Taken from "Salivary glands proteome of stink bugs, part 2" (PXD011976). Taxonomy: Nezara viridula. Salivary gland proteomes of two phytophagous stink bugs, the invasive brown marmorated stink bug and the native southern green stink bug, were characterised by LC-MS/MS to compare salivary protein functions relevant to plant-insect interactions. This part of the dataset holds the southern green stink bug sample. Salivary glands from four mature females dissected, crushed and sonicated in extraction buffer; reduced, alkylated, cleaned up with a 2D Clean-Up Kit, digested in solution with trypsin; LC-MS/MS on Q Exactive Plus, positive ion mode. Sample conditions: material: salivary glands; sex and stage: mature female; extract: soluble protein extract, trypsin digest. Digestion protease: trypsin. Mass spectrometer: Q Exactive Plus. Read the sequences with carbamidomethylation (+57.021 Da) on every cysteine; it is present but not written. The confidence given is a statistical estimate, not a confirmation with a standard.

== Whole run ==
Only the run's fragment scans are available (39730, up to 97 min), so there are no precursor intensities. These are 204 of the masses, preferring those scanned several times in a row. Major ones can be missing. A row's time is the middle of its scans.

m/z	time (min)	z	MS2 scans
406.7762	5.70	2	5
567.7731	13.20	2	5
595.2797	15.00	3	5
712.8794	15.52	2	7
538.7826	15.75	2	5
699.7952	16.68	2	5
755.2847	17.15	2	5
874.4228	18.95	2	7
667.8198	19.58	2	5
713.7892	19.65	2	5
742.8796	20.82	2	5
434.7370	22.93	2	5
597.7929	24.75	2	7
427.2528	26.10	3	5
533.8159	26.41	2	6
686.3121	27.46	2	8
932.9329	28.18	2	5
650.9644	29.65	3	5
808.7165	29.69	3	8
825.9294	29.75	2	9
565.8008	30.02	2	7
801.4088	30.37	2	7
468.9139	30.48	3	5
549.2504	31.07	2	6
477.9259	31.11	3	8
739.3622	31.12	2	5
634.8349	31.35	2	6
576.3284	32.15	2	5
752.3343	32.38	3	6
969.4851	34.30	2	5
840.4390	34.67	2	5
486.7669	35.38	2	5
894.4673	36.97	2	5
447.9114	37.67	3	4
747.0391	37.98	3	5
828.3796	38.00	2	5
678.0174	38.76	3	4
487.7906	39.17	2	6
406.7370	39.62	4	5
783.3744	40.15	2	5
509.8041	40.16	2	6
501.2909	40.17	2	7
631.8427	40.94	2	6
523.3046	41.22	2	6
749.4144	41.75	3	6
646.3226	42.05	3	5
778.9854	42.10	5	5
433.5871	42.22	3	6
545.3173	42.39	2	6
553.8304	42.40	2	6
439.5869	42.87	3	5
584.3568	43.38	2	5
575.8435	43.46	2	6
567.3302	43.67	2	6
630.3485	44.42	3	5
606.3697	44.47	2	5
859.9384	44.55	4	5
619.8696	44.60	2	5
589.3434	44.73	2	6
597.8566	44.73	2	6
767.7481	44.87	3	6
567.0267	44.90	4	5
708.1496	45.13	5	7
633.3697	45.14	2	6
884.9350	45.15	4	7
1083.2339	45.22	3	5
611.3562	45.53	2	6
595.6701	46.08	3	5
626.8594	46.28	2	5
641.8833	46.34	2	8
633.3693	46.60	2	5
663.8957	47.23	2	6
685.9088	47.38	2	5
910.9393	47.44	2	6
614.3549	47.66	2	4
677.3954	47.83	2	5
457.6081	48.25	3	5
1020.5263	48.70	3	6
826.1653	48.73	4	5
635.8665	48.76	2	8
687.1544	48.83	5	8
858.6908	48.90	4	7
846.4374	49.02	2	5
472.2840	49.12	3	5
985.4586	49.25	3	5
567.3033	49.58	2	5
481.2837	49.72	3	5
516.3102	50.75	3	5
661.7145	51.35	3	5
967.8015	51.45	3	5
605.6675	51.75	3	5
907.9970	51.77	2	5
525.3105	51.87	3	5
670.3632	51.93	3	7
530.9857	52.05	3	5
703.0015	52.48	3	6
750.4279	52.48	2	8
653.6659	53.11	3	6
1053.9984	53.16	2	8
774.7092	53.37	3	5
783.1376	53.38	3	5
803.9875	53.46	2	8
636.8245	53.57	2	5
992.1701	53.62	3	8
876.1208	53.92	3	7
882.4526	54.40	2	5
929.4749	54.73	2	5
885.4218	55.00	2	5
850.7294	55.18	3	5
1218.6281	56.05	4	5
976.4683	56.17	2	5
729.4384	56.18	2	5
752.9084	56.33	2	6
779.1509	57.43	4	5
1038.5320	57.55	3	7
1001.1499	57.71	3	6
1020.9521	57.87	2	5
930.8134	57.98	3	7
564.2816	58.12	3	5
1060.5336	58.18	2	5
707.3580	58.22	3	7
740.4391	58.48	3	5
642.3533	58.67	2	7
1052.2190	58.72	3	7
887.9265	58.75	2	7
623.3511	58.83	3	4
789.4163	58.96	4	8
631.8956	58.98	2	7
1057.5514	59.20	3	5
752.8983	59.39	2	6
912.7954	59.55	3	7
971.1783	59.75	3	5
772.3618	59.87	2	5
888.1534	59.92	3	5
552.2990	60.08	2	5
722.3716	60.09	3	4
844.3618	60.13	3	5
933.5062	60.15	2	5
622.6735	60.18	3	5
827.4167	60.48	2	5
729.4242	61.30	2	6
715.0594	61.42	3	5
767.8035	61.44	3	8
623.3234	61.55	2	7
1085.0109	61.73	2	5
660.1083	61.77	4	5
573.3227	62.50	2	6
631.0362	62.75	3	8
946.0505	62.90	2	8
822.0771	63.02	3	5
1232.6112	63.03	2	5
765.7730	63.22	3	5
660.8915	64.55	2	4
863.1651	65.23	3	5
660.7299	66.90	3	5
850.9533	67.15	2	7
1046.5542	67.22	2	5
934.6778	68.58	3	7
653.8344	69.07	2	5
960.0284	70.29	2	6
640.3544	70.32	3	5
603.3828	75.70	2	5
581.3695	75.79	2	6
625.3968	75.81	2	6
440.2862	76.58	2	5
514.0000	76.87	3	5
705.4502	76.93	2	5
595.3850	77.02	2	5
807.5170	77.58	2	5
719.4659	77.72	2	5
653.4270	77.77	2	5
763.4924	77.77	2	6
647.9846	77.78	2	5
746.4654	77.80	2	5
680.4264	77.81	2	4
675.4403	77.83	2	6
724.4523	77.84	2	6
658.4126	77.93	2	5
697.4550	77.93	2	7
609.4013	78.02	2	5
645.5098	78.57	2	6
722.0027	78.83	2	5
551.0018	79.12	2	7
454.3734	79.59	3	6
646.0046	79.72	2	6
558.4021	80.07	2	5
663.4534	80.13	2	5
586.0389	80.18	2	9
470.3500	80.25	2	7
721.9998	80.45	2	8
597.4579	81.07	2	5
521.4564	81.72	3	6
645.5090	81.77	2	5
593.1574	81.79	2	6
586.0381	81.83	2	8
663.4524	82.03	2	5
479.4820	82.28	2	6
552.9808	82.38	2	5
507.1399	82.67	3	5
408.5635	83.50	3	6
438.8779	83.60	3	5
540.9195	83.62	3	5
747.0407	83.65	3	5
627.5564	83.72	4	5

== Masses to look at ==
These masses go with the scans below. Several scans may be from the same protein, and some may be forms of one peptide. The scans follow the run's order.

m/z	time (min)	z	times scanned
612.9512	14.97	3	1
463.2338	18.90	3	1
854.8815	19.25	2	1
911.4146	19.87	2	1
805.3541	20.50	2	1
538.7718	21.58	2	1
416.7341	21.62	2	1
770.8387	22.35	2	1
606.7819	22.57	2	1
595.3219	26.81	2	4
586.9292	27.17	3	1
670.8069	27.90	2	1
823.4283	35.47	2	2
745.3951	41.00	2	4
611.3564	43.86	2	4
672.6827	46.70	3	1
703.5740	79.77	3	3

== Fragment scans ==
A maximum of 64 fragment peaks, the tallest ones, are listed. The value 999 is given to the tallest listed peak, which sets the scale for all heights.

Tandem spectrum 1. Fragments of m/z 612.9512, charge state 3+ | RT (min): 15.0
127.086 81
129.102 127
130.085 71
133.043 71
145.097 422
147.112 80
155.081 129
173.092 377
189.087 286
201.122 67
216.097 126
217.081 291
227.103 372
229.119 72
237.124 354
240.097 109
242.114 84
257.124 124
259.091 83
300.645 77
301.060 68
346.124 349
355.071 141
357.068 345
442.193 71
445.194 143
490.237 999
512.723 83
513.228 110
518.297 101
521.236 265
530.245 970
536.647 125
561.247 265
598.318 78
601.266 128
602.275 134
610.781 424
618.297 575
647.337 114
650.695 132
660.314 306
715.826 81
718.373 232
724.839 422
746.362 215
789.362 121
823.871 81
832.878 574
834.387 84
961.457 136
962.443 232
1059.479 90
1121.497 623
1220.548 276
Matched peaks: y(1)+ = 147.112, y(4)+ = 518.297, y(5)+ = 647.337, y(6)+ = 718.373, y(8)+ = 961.457, y(9)+ = 1121.497, y(9)++ = 561.247, y(10)+ = 1220.548, y(10)++ = 610.781, y(11)++ = 660.314, y(12)++ = 724.839, y(13)++ = 789.362, y(14)++ = 832.878, b(2)+ = 173.092, y(1)-H2O+ = 129.102, y(1)-NH3+ = 130.085, y(10)-NH3++ = 602.275, y(12)-H2O++ = 715.826, y(14)-H2O++ = 823.871, b(2)-H2O+ = 155.081, b(3)-H2O+ = 242.114, a(2)+ = 145.097, int. TS = 189.087, int. EV-CO = 201.122, int. SE = 217.081, int. EV = 229.119, int. EE = 259.091, int. SEE = 346.124, int. SEEV = 445.194, immonium C(cam) = 133.043
Putative IDs: {"ATSEEVVCNEAEENKK": "high"}
Source protein: Flavin-containing monooxygenase (NEZAVI_LOCUS5533, A0A9P0H417)

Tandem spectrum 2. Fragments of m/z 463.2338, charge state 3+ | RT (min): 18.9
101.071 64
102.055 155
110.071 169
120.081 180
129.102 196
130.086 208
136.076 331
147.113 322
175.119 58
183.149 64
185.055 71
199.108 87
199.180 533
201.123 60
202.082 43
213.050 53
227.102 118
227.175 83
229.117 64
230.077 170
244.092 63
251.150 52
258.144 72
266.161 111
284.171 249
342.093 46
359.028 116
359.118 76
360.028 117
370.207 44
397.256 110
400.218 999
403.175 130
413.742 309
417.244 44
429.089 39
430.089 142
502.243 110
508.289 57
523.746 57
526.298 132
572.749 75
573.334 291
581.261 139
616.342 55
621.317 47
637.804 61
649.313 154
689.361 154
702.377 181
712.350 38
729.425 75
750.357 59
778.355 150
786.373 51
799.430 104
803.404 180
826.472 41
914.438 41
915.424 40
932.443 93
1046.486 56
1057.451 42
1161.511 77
Matched peaks: y(1)+ = 147.113, y(2)+ = 284.171, y(3)+ = 397.256, y(4)+ = 526.298, y(5)+ = 689.361, y(6)+ = 803.404, y(7)+ = 932.443, y(8)+ = 1046.486, y(8)++ = 523.746, y(9)+ = 1161.511, y(9)++ = 581.261, y(10)++ = 637.804, b(2)+ = 227.175, y(1)-H2O+ = 129.102, y(1)-NH3+ = 130.086, y(2)-H2O+ = 266.161, y(4)-H2O+ = 508.289, y(6)-NH3+ = 786.373, y(7)-H2O+ = 914.438, y(7)-NH3+ = 915.424, y(9)-NH3++ = 572.749, a(2)+ = 199.180, int. DNE = 359.118, immonium E = 102.055, immonium H = 110.071, immonium Y = 136.076
Putative IDs: {"IIDNENYEIHK": "very high"}
Source protein: Flavin-containing monooxygenase (NEZAVI_LOCUS5533, A0A9P0H417)

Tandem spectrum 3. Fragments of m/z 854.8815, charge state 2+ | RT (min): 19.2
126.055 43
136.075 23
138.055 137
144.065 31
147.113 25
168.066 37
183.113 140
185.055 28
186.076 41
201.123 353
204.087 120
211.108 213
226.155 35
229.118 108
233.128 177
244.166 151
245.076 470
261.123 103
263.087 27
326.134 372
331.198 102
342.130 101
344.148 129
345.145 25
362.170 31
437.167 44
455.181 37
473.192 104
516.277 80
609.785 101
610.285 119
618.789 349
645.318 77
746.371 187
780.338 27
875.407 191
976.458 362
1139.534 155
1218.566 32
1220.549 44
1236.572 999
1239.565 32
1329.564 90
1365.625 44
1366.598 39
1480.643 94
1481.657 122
Matched peaks: y(1)+ = 147.113, y(2)+ = 244.166, y(3)+ = 331.198, y(5)+ = 516.277, y(6)+ = 645.318, y(7)+ = 746.371, y(8)+ = 875.407, y(9)+ = 976.458, y(10)+ = 1139.534, y(11)+ = 1236.572, y(11)++ = 618.789, y(12)+ = 1365.625, y(13)+ = 1480.643, b(2)+ = 229.118, b(3)+ = 344.148, b(4)+ = 473.192, y(2)-H2O+ = 226.155, y(11)-H2O+ = 1218.566, y(11)-H2O++ = 609.785, y(11)-NH3++ = 610.285, b(2)-H2O+ = 211.108, b(3)-H2O+ = 326.134, b(4)-H2O+ = 455.181, a(2)+ = 201.123, int. PY-CO = 233.128, int. DE = 245.076, int. PY = 261.123, int. DEP = 342.130, int. PYT = 362.170, immonium Y = 136.075, y(13)+ M+1 = 1481.657
Putative IDs: {"EVDEPYTETENASPK": "very high"}
Source protein: Flavin-containing monooxygenase (NEZAVI_LOCUS5533, A0A9P0H417)

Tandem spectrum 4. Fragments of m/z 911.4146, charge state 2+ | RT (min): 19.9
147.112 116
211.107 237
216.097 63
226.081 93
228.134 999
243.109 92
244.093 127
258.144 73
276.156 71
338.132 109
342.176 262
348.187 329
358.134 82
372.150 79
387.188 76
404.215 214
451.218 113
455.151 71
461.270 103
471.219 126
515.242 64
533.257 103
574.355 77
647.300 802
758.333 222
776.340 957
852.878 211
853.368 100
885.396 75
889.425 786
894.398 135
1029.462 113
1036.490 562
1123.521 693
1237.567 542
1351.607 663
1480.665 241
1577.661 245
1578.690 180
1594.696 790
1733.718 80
Matched peaks: y(1)+ = 147.112, y(2)+ = 276.156, y(3)+ = 404.215, y(4)+ = 533.257, y(5)+ = 647.300, y(6)+ = 776.340, y(7)+ = 889.425, y(8)+ = 1036.490, y(9)+ = 1123.521, y(10)+ = 1237.567, y(11)+ = 1351.607, y(12)+ = 1480.665, y(13)+ = 1594.696, b(2)+ = 228.134, b(3)+ = 342.176, b(4)+ = 471.219, y(2)-H2O+ = 258.144, y(3)-NH3+ = 387.188, y(4)-H2O+ = 515.242, y(6)-H2O+ = 758.333, y(13)-NH3+ = 1577.661, y(14)-H2O++ = 852.878, y(14)-NH3++ = 853.368, b(2)-NH3+ = 211.107, b(9)-NH3+ = 1029.462, int. NE-CO = 216.097, int. NE-H2O = 226.081, int. QN = 243.109, int. NE = 244.093, int. NEN = 358.134, int. QNE = 372.150
Putative IDs: {"VQNENNSFIENEQEK": "very high"}
Source protein: Flavin-containing monooxygenase (NEZAVI_LOCUS5533, A0A9P0H417)

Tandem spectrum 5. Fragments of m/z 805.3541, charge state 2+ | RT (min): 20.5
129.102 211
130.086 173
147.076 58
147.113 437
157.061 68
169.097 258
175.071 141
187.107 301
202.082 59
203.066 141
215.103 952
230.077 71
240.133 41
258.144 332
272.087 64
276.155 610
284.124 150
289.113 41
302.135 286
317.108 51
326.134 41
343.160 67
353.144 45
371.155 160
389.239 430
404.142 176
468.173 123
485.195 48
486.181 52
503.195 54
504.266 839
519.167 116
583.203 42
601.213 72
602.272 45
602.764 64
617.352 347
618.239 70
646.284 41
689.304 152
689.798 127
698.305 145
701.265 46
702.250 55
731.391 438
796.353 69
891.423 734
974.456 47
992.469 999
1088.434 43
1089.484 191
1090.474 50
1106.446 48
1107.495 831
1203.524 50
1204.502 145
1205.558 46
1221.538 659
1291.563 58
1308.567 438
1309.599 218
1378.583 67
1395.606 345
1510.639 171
Matched peaks: y(1)+ = 147.113, y(2)+ = 276.155, y(3)+ = 389.239, y(4)+ = 504.266, y(5)+ = 617.352, y(6)+ = 731.391, y(7)+ = 891.423, y(8)+ = 992.469, y(9)+ = 1107.495, y(10)+ = 1221.538, y(11)+ = 1308.567, y(12)+ = 1395.606, y(12)++ = 698.305, y(13)+ = 1510.639, b(2)+ = 215.103, b(3)+ = 302.135, b(6)+ = 618.239, b(10)+ = 1106.446, y(1)-H2O+ = 129.102, y(1)-NH3+ = 130.086, y(2)-H2O+ = 258.144, y(8)-H2O+ = 974.456, y(9)-H2O+ = 1089.484, y(9)-NH3+ = 1090.474, y(10)-H2O+ = 1203.524, y(10)-H2O++ = 602.272, y(10)-NH3++ = 602.764, y(12)-NH3+ = 1378.583, y(12)-H2O++ = 689.304, y(12)-NH3++ = 689.798, b(3)-H2O+ = 284.124, b(4)-H2O+ = 371.155, b(5)-H2O+ = 485.195, b(5)-NH3+ = 486.181, b(6)-NH3+ = 601.213, b(7)-NH3+ = 702.250, b(10)-H2O+ = 1088.434, a(2)+ = 187.107, prec-H2O++ = 796.353, int. SS-CO = 147.076, int. SS-H2O = 157.061, int. SS = 175.071, int. SN = 202.082, int. DS = 203.066, int. ND = 230.077, int. SSN = 289.113, int. SND = 317.108, int. NLD = 343.160, int. DSSN = 404.142, int. CNLD = 503.195
Putative IDs: {"VDSSNDTCNLDIEK": "very high"}
Source protein: Flavin-containing monooxygenase (NEZAVI_LOCUS5533, A0A9P0H417)

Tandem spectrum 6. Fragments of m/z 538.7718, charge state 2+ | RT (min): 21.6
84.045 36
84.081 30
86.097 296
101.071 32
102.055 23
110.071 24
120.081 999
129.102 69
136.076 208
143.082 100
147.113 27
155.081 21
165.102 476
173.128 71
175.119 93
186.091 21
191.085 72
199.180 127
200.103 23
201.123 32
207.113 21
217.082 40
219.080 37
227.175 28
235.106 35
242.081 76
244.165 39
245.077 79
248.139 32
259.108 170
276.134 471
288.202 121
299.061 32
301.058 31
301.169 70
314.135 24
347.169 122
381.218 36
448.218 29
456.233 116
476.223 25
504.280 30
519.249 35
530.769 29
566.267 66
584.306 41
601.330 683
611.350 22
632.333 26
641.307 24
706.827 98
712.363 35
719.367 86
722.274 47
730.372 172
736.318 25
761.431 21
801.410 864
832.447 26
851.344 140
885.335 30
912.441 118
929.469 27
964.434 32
Matched peaks: y(1)+ = 175.119, y(2)+ = 288.202, y(4)+ = 504.280, y(5)+ = 601.330, y(5)++ = 301.169, y(6)+ = 730.372, y(7)+ = 801.410, y(8)+ = 929.469, b(2)+ = 276.134, b(3)+ = 347.169, y(5)-NH3+ = 584.306, y(6)-H2O+ = 712.363, y(8)-NH3+ = 912.441, y(8)-H2O++ = 456.233, b(2)-NH3+ = 259.108, a(2)+ = 248.139, int. QA = 200.103, int. SE = 217.082, int. EPS = 314.135, immonium E-H2O = 84.045, immonium L/I = 86.097, immonium Q = 101.071, immonium E = 102.055, immonium F = 120.081
Putative IDs: {"FQAEPSELR": "very high"}
Source protein: Flavin-containing monooxygenase (NEZAVI_LOCUS5533, A0A9P0H417)

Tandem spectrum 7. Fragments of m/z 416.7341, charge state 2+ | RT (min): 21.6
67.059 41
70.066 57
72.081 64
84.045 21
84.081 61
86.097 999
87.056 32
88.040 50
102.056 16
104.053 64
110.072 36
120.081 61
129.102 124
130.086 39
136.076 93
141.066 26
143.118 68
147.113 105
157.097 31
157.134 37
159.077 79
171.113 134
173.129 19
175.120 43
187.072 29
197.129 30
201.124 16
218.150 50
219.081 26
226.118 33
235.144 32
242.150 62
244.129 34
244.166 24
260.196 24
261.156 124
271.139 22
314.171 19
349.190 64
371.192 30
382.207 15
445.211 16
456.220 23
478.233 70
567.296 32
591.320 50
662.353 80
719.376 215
Matched peaks: y(1)+ = 147.113, y(2)+ = 218.150, y(3)+ = 349.190, y(4)+ = 478.233, y(5)+ = 591.320, y(6)+ = 662.353, y(7)+ = 719.376, b(2)+ = 171.113, b(3)+ = 242.150, y(1)-H2O+ = 129.102, y(1)-NH3+ = 130.086, y(2)-NH3+ = 201.124, a(2)+ = 143.118, int. AIE = 314.171, int. GAIE = 371.192, int. AIEM = 445.211, immonium E-H2O = 84.045, immonium K-NH3 = 84.081, immonium L/I = 86.097, immonium E = 102.056, immonium M = 104.053
Putative IDs: {"LGAIEMAK": "very high"}
Source protein: TAFH domain-containing protein (NEZAVI_LOCUS2993, A0A9P0GZP9)

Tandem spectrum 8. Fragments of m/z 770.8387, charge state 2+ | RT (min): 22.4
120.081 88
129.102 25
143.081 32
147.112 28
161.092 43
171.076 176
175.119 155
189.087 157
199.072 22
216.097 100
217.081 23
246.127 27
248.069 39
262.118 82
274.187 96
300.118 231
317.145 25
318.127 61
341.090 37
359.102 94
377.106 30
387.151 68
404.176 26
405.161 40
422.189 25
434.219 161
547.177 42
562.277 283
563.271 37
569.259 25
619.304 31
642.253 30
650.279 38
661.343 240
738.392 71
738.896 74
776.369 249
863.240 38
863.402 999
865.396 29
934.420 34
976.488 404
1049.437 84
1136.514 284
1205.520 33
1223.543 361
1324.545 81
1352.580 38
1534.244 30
Matched peaks: y(1)+ = 175.119, y(2)+ = 274.187, y(3)+ = 434.219, y(4)+ = 562.277, y(5)+ = 661.343, y(6)+ = 776.369, y(7)+ = 863.402, y(8)+ = 976.488, y(9)+ = 1136.514, y(10)+ = 1223.543, y(11)+ = 1352.580, b(2)+ = 189.087, b(3)+ = 318.127, b(4)+ = 405.161, b(2)-H2O+ = 171.076, b(3)-H2O+ = 300.118, b(4)-H2O+ = 387.151, b(5)-H2O+ = 547.177, a(2)+ = 161.092, int. ES-H2O = 199.072, int. ES = 217.081, int. SC = 248.069
Putative IDs: {"STESCLSDVQCVR": "very high"}
Source protein: Flavin-containing monooxygenase (NEZAVI_LOCUS5533, A0A9P0H417)

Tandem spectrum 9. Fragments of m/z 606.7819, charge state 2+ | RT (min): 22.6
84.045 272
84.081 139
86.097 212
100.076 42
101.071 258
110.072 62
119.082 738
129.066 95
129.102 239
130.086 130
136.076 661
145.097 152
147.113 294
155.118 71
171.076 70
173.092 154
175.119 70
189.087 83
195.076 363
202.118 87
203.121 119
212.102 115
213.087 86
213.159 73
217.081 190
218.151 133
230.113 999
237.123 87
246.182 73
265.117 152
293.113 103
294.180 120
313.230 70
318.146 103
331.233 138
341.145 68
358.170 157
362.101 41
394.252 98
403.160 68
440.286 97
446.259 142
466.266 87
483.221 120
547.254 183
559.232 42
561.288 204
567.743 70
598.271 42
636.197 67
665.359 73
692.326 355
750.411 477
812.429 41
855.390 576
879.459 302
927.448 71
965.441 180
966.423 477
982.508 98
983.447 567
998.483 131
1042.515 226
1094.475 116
Matched peaks: y(1)+ = 147.113, y(2)+ = 218.151, y(3)+ = 331.233, y(4)+ = 446.259, y(5)+ = 561.288, y(6)+ = 692.326, y(7)+ = 855.390, y(8)+ = 983.447, b(2)+ = 230.113, b(3)+ = 358.170, y(1)-H2O+ = 129.102, y(1)-NH3+ = 130.086, y(8)-H2O+ = 965.441, y(8)-NH3+ = 966.423, y(8)-H2O++ = 483.221, y(9)-NH3+ = 1094.475, y(9)-H2O++ = 547.254, b(2)-H2O+ = 212.102, b(2)-NH3+ = 213.087, b(3)-NH3+ = 341.145, a(2)+ = 202.118, prec-NH3++ = 598.271, int. MDD = 362.101, immonium Q-NH3 = 84.045, immonium K-NH3 = 84.081, immonium L/I = 86.097, immonium Q = 101.071, immonium Y = 136.076
Putative IDs: {"TQQYMDDLAK": "very high"}
Source protein: Flavin-containing monooxygenase (NEZAVI_LOCUS5533, A0A9P0H417)

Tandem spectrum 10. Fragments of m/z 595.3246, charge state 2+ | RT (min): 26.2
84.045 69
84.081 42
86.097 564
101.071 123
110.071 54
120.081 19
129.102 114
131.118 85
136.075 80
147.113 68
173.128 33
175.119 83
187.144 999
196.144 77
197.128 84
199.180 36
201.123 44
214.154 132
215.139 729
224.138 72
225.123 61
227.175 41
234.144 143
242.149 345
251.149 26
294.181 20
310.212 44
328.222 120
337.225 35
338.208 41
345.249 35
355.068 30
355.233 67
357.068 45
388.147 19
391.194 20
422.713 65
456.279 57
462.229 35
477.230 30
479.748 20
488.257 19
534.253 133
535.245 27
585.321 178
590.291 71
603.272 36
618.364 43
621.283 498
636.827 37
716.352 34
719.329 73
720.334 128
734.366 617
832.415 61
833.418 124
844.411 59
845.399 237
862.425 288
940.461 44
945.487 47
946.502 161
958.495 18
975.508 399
Matched peaks: y(1)+ = 147.113, y(6)+ = 734.366, y(7)+ = 862.425, y(8)+ = 975.508, y(8)++ = 488.257, b(2)+ = 215.139, b(3)+ = 328.222, b(4)+ = 456.279, b(5)+ = 585.321, y(1)-H2O+ = 129.102, y(6)-H2O+ = 716.352, y(7)-H2O+ = 844.411, y(7)-NH3+ = 845.399, y(7)-H2O++ = 422.713, y(8)-NH3+ = 958.495, y(8)-NH3++ = 479.748, b(2)-H2O+ = 197.128, b(3)-H2O+ = 310.212, a(2)+ = 187.144, int. LI-CO = 199.180, int. LI = 227.175, immonium E-H2O = 84.045, immonium K-NH3 = 84.081, immonium L/I = 86.097, immonium Q = 101.071
Putative IDs: {"TLIQELVDMK": "low"}
Source protein: TAFH domain-containing protein (NEZAVI_LOCUS2993, A0A9P0GZP9), if the peptide is right
Likely co-fragmented peptide: QLLLEQASER/2 at m/z 593.82, with y(1)+ = 175.119, b(2)+ = 242.149, b(3)+ = 355.233, y(3)+ = 391.194, y(4)+ = 462.229, y(6)+ = 719.329, y(7)+ = 832.415

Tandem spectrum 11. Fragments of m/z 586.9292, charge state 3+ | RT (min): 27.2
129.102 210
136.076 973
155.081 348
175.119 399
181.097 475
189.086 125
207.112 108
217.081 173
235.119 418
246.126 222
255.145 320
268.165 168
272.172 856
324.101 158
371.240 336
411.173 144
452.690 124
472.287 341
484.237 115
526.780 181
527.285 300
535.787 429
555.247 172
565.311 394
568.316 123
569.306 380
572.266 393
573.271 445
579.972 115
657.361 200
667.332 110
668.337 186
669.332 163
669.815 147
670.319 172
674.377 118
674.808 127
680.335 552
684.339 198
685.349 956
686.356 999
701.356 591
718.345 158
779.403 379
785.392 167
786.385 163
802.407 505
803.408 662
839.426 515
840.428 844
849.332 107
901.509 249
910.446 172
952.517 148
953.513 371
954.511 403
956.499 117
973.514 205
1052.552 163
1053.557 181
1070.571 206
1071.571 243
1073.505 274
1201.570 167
Matched peaks: y(1)+ = 175.119, y(4)+ = 565.311, y(5)+ = 680.335, y(6)+ = 779.403, y(7)+ = 910.446, y(8)+ = 1073.505, y(9)+ = 1201.570, y(10)++ = 669.815, y(11)++ = 718.345, b(2)+ = 324.101, b(6)+ = 849.332, immonium Y = 136.076, y(10)++ M+1 = 670.319
Putative IDs: {"YCPHQYMVDYQVR": "very high"}
Source protein: Flavin-containing monooxygenase (NEZAVI_LOCUS5533, A0A9P0H417)

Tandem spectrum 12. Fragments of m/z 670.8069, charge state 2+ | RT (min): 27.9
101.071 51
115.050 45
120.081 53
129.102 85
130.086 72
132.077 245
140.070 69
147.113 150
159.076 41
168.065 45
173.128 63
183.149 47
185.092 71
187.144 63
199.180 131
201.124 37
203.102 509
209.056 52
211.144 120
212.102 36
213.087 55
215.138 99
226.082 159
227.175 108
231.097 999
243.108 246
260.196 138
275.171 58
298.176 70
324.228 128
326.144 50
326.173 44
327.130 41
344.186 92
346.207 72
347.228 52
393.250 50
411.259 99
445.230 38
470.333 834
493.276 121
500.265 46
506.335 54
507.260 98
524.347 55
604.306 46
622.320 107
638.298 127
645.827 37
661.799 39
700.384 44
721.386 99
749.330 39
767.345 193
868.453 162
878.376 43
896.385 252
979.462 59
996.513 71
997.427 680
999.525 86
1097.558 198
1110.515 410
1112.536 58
Matched peaks: y(1)+ = 147.113, y(2)+ = 260.196, y(3)+ = 347.228, y(4)+ = 507.260, y(5)+ = 638.298, y(6)+ = 767.345, y(7)+ = 896.385, y(8)+ = 997.427, y(9)+ = 1110.515, b(2)+ = 231.097, b(3)+ = 344.186, b(4)+ = 445.230, y(1)-H2O+ = 129.102, y(1)-NH3+ = 130.086, y(6)-H2O+ = 749.330, y(7)-H2O+ = 878.376, b(2)-H2O+ = 213.087, b(3)-H2O+ = 326.173, a(2)+ = 203.102, prec-H2O++ = 661.799, int. SI-CO = 173.128, int. IT-CO = 187.144, int. SI = 201.124, int. IT = 215.138
Putative IDs: {"TEITEEMCSIK": "very high"}
Source protein: Flavin-containing monooxygenase (NEZAVI_LOCUS5533, A0A9P0H417)

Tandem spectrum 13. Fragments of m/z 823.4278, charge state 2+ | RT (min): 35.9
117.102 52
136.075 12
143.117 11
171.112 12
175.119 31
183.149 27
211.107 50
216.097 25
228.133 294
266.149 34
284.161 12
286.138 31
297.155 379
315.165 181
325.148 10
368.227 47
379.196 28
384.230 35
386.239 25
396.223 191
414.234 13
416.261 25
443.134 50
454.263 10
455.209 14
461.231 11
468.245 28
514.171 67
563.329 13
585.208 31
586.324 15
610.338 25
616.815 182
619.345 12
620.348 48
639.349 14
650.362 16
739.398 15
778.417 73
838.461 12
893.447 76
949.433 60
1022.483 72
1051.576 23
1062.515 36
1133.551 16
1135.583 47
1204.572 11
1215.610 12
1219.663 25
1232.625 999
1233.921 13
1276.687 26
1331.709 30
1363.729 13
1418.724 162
Matched peaks: y(1)+ = 175.119, y(3)+ = 416.261, y(4)+ = 563.329, y(5)+ = 650.362, y(6)+ = 778.417, y(7)+ = 893.447, y(8)+ = 1022.483, y(10)+ = 1232.625, y(10)++ = 616.815, y(12)+ = 1418.724, b(2)+ = 228.133, b(3)+ = 315.165, b(4)+ = 414.234, b(2)-NH3+ = 211.107, b(3)-H2O+ = 297.155, b(4)-H2O+ = 396.223, a(4)+ = 386.239, int. QS = 216.097, int. SVP-H2O = 266.149, int. SVP = 284.161, int. PLED = 455.209
Putative IDs: {"VQSVPLEDQSFQLR": "very high"}
Source protein: TAFH domain-containing protein (NEZAVI_LOCUS2993, A0A9P0GZP9)

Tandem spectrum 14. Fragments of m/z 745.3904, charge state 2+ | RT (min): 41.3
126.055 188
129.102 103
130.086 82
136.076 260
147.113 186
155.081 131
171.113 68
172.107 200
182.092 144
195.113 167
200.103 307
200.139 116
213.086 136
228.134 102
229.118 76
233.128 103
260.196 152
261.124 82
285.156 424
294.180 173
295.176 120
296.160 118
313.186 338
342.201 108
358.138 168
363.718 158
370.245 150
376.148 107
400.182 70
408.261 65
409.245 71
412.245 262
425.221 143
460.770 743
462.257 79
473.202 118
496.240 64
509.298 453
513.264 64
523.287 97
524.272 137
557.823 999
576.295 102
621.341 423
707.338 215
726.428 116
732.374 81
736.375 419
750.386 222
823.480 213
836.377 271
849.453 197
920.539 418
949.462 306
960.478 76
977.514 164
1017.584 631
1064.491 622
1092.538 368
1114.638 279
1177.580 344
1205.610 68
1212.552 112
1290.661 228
Matched peaks: y(1)+ = 147.113, y(2)+ = 294.180, y(3)+ = 425.221, y(5)+ = 621.341, y(6)+ = 750.386, y(7)+ = 849.453, y(8)+ = 977.514, y(9)+ = 1092.538, b(2)+ = 171.113, b(3)+ = 285.156, b(5)+ = 513.264, y(1)-H2O+ = 129.102, y(1)-NH3+ = 130.086, y(6)-H2O+ = 732.374, y(8)-NH3+ = 960.478, b(5)-NH3+ = 496.240, b(9)-NH3+ = 949.462, int. GNLD = 400.182
Putative IDs: {"LGNLDQVEPVMFK": "very high"}
Source protein: Flavin-containing monooxygenase (NEZAVI_LOCUS5533, A0A9P0H417)
Likely co-fragmented peptide: DPYPPPPPPPFLR/2 at m/z 745.40, with b(2)+ = 213.086, b(3)+ = 376.148, b(4)+ = 473.202, y(6)+ = 726.428, y(7)+ = 823.480, y(8)+ = 920.539, y(9)+ = 1017.584, y(10)+ = 1114.638

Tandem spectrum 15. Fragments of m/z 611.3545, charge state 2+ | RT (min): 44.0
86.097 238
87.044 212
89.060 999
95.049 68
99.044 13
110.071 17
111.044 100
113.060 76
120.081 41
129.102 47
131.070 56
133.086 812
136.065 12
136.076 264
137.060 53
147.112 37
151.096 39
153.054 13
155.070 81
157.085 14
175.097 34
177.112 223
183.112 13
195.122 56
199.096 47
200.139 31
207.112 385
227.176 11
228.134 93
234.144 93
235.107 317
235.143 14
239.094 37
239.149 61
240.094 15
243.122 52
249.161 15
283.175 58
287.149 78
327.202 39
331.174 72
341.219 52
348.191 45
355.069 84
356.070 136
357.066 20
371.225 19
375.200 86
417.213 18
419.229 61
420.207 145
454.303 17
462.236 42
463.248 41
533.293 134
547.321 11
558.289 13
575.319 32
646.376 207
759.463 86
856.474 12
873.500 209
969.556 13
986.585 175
Matched peaks: y(1)+ = 147.112, y(2)+ = 234.144, y(4)+ = 420.207, y(5)+ = 533.293, y(6)+ = 646.376, y(7)+ = 759.463, y(8)+ = 873.500, y(9)+ = 986.585, b(2)+ = 235.107, b(3)+ = 348.191, b(4)+ = 462.236, b(5)+ = 575.319, y(1)-H2O+ = 129.102, y(7)-H2O++ = 371.225, y(8)-NH3+ = 856.474, b(5)-NH3+ = 558.289, a(2)+ = 207.112, a(5)+ = 547.321, int. LNI = 341.219, int. LNIL = 454.303, immonium L/I = 86.097, immonium Y = 136.076
Putative IDs: {"AYLNILLGESK as its M+1 isotope": "high"}
Source protein: Flavin-containing monooxygenase (NEZAVI_LOCUS5533, A0A9P0H417)

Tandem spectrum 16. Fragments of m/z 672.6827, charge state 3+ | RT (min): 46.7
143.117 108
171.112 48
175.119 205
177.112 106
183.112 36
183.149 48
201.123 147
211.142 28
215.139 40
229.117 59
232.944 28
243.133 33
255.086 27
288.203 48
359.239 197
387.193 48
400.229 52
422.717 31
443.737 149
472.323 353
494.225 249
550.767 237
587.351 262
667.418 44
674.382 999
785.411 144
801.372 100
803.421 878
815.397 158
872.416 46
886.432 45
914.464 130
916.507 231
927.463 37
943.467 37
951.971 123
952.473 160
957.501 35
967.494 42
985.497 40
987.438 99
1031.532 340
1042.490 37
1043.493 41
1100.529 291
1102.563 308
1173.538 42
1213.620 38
Matched peaks: y(1)+ = 175.119, y(2)+ = 288.203, y(3)+ = 359.239, y(4)+ = 472.323, y(5)+ = 587.351, y(6)+ = 674.382, y(7)+ = 803.421, y(8)+ = 916.507, y(9)+ = 1031.532, y(10)+ = 1102.563, y(17)++ = 951.971, b(2)+ = 211.142, b(7)+ = 815.397, b(8)+ = 914.464, b(9)+ = 985.497, b(10)+ = 1100.529, b(10)++ = 550.767, b(11)+ = 1213.620, y(7)-H2O+ = 785.411, y(17)-NH3++ = 943.467, b(9)-H2O+ = 967.494, a(2)+ = 183.149, a(9)+ = 957.501, int. VA-CO = 143.117, int. VA = 171.112, int. DL-CO = 201.123, int. LE-CO = 215.139, int. DL = 229.117, int. LE = 243.133, y(17)++ M+1 = 952.473
Putative IDs: {"IPSKEEMVADLESDIALR": "very high"}
Source protein: Flavin-containing monooxygenase (NEZAVI_LOCUS5533, A0A9P0H417)

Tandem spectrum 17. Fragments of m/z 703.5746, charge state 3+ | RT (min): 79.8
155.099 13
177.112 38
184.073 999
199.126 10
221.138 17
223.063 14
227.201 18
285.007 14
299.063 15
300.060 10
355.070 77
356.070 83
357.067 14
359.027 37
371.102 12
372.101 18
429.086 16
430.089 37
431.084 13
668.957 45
Matched peaks: none
Putative IDs: not identified

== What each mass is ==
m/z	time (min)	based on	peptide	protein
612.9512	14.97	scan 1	ATSEEVVCNEAEENKK	Flavin-containing monooxygenase (A0A9P0H417)
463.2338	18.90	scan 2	IIDNENYEIHK	Flavin-containing monooxygenase (A0A9P0H417)
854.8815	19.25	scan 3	EVDEPYTETENASPK	Flavin-containing monooxygenase (A0A9P0H417)
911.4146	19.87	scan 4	VQNENNSFIENEQEK	Flavin-containing monooxygenase (A0A9P0H417)
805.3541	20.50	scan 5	VDSSNDTCNLDIEK	Flavin-containing monooxygenase (A0A9P0H417)
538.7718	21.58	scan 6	FQAEPSELR	Flavin-containing monooxygenase (A0A9P0H417)
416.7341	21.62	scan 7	LGAIEMAK	TAFH domain-containing protein (A0A9P0GZP9)
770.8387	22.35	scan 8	STESCLSDVQCVR	Flavin-containing monooxygenase (A0A9P0H417)
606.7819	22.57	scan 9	TQQYMDDLAK	Flavin-containing monooxygenase (A0A9P0H417)
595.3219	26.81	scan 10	TLIQELVDMK (uncertain)	TAFH domain-containing protein (A0A9P0GZP9), if the peptide is right
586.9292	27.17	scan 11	YCPHQYMVDYQVR	Flavin-containing monooxygenase (A0A9P0H417)
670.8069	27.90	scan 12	TEITEEMCSIK	Flavin-containing monooxygenase (A0A9P0H417)
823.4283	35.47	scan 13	VQSVPLEDQSFQLR	TAFH domain-containing protein (A0A9P0GZP9)
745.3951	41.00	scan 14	LGNLDQVEPVMFK	Flavin-containing monooxygenase (A0A9P0H417)
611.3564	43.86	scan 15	AYLNILLGESK as its M+1 isotope	Flavin-containing monooxygenase (A0A9P0H417)
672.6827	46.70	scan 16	IPSKEEMVADLESDIALR	Flavin-containing monooxygenase (A0A9P0H417)
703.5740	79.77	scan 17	not assigned	-

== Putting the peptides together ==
- Scans 1, 2, 3, 4, 5, 6, 8, 9, 11, 12, 14, 15 and 16: 13 peptides of Flavin-containing monooxygenase (NEZAVI_LOCUS5533, A0A9P0H417). These scans cover residues 413-425, 431-441, 466-479, 527-572, 658-666, 967-1008, 1026-1048 and 1071-1081 of its 1087 residues.
- Scans 7 and 13: 2 peptides of TAFH domain-containing protein (NEZAVI_LOCUS2993, A0A9P0GZP9). These scans cover residues 995-1008 and 1048-1055 of its 1060 residues. Scan 10 may belong here too.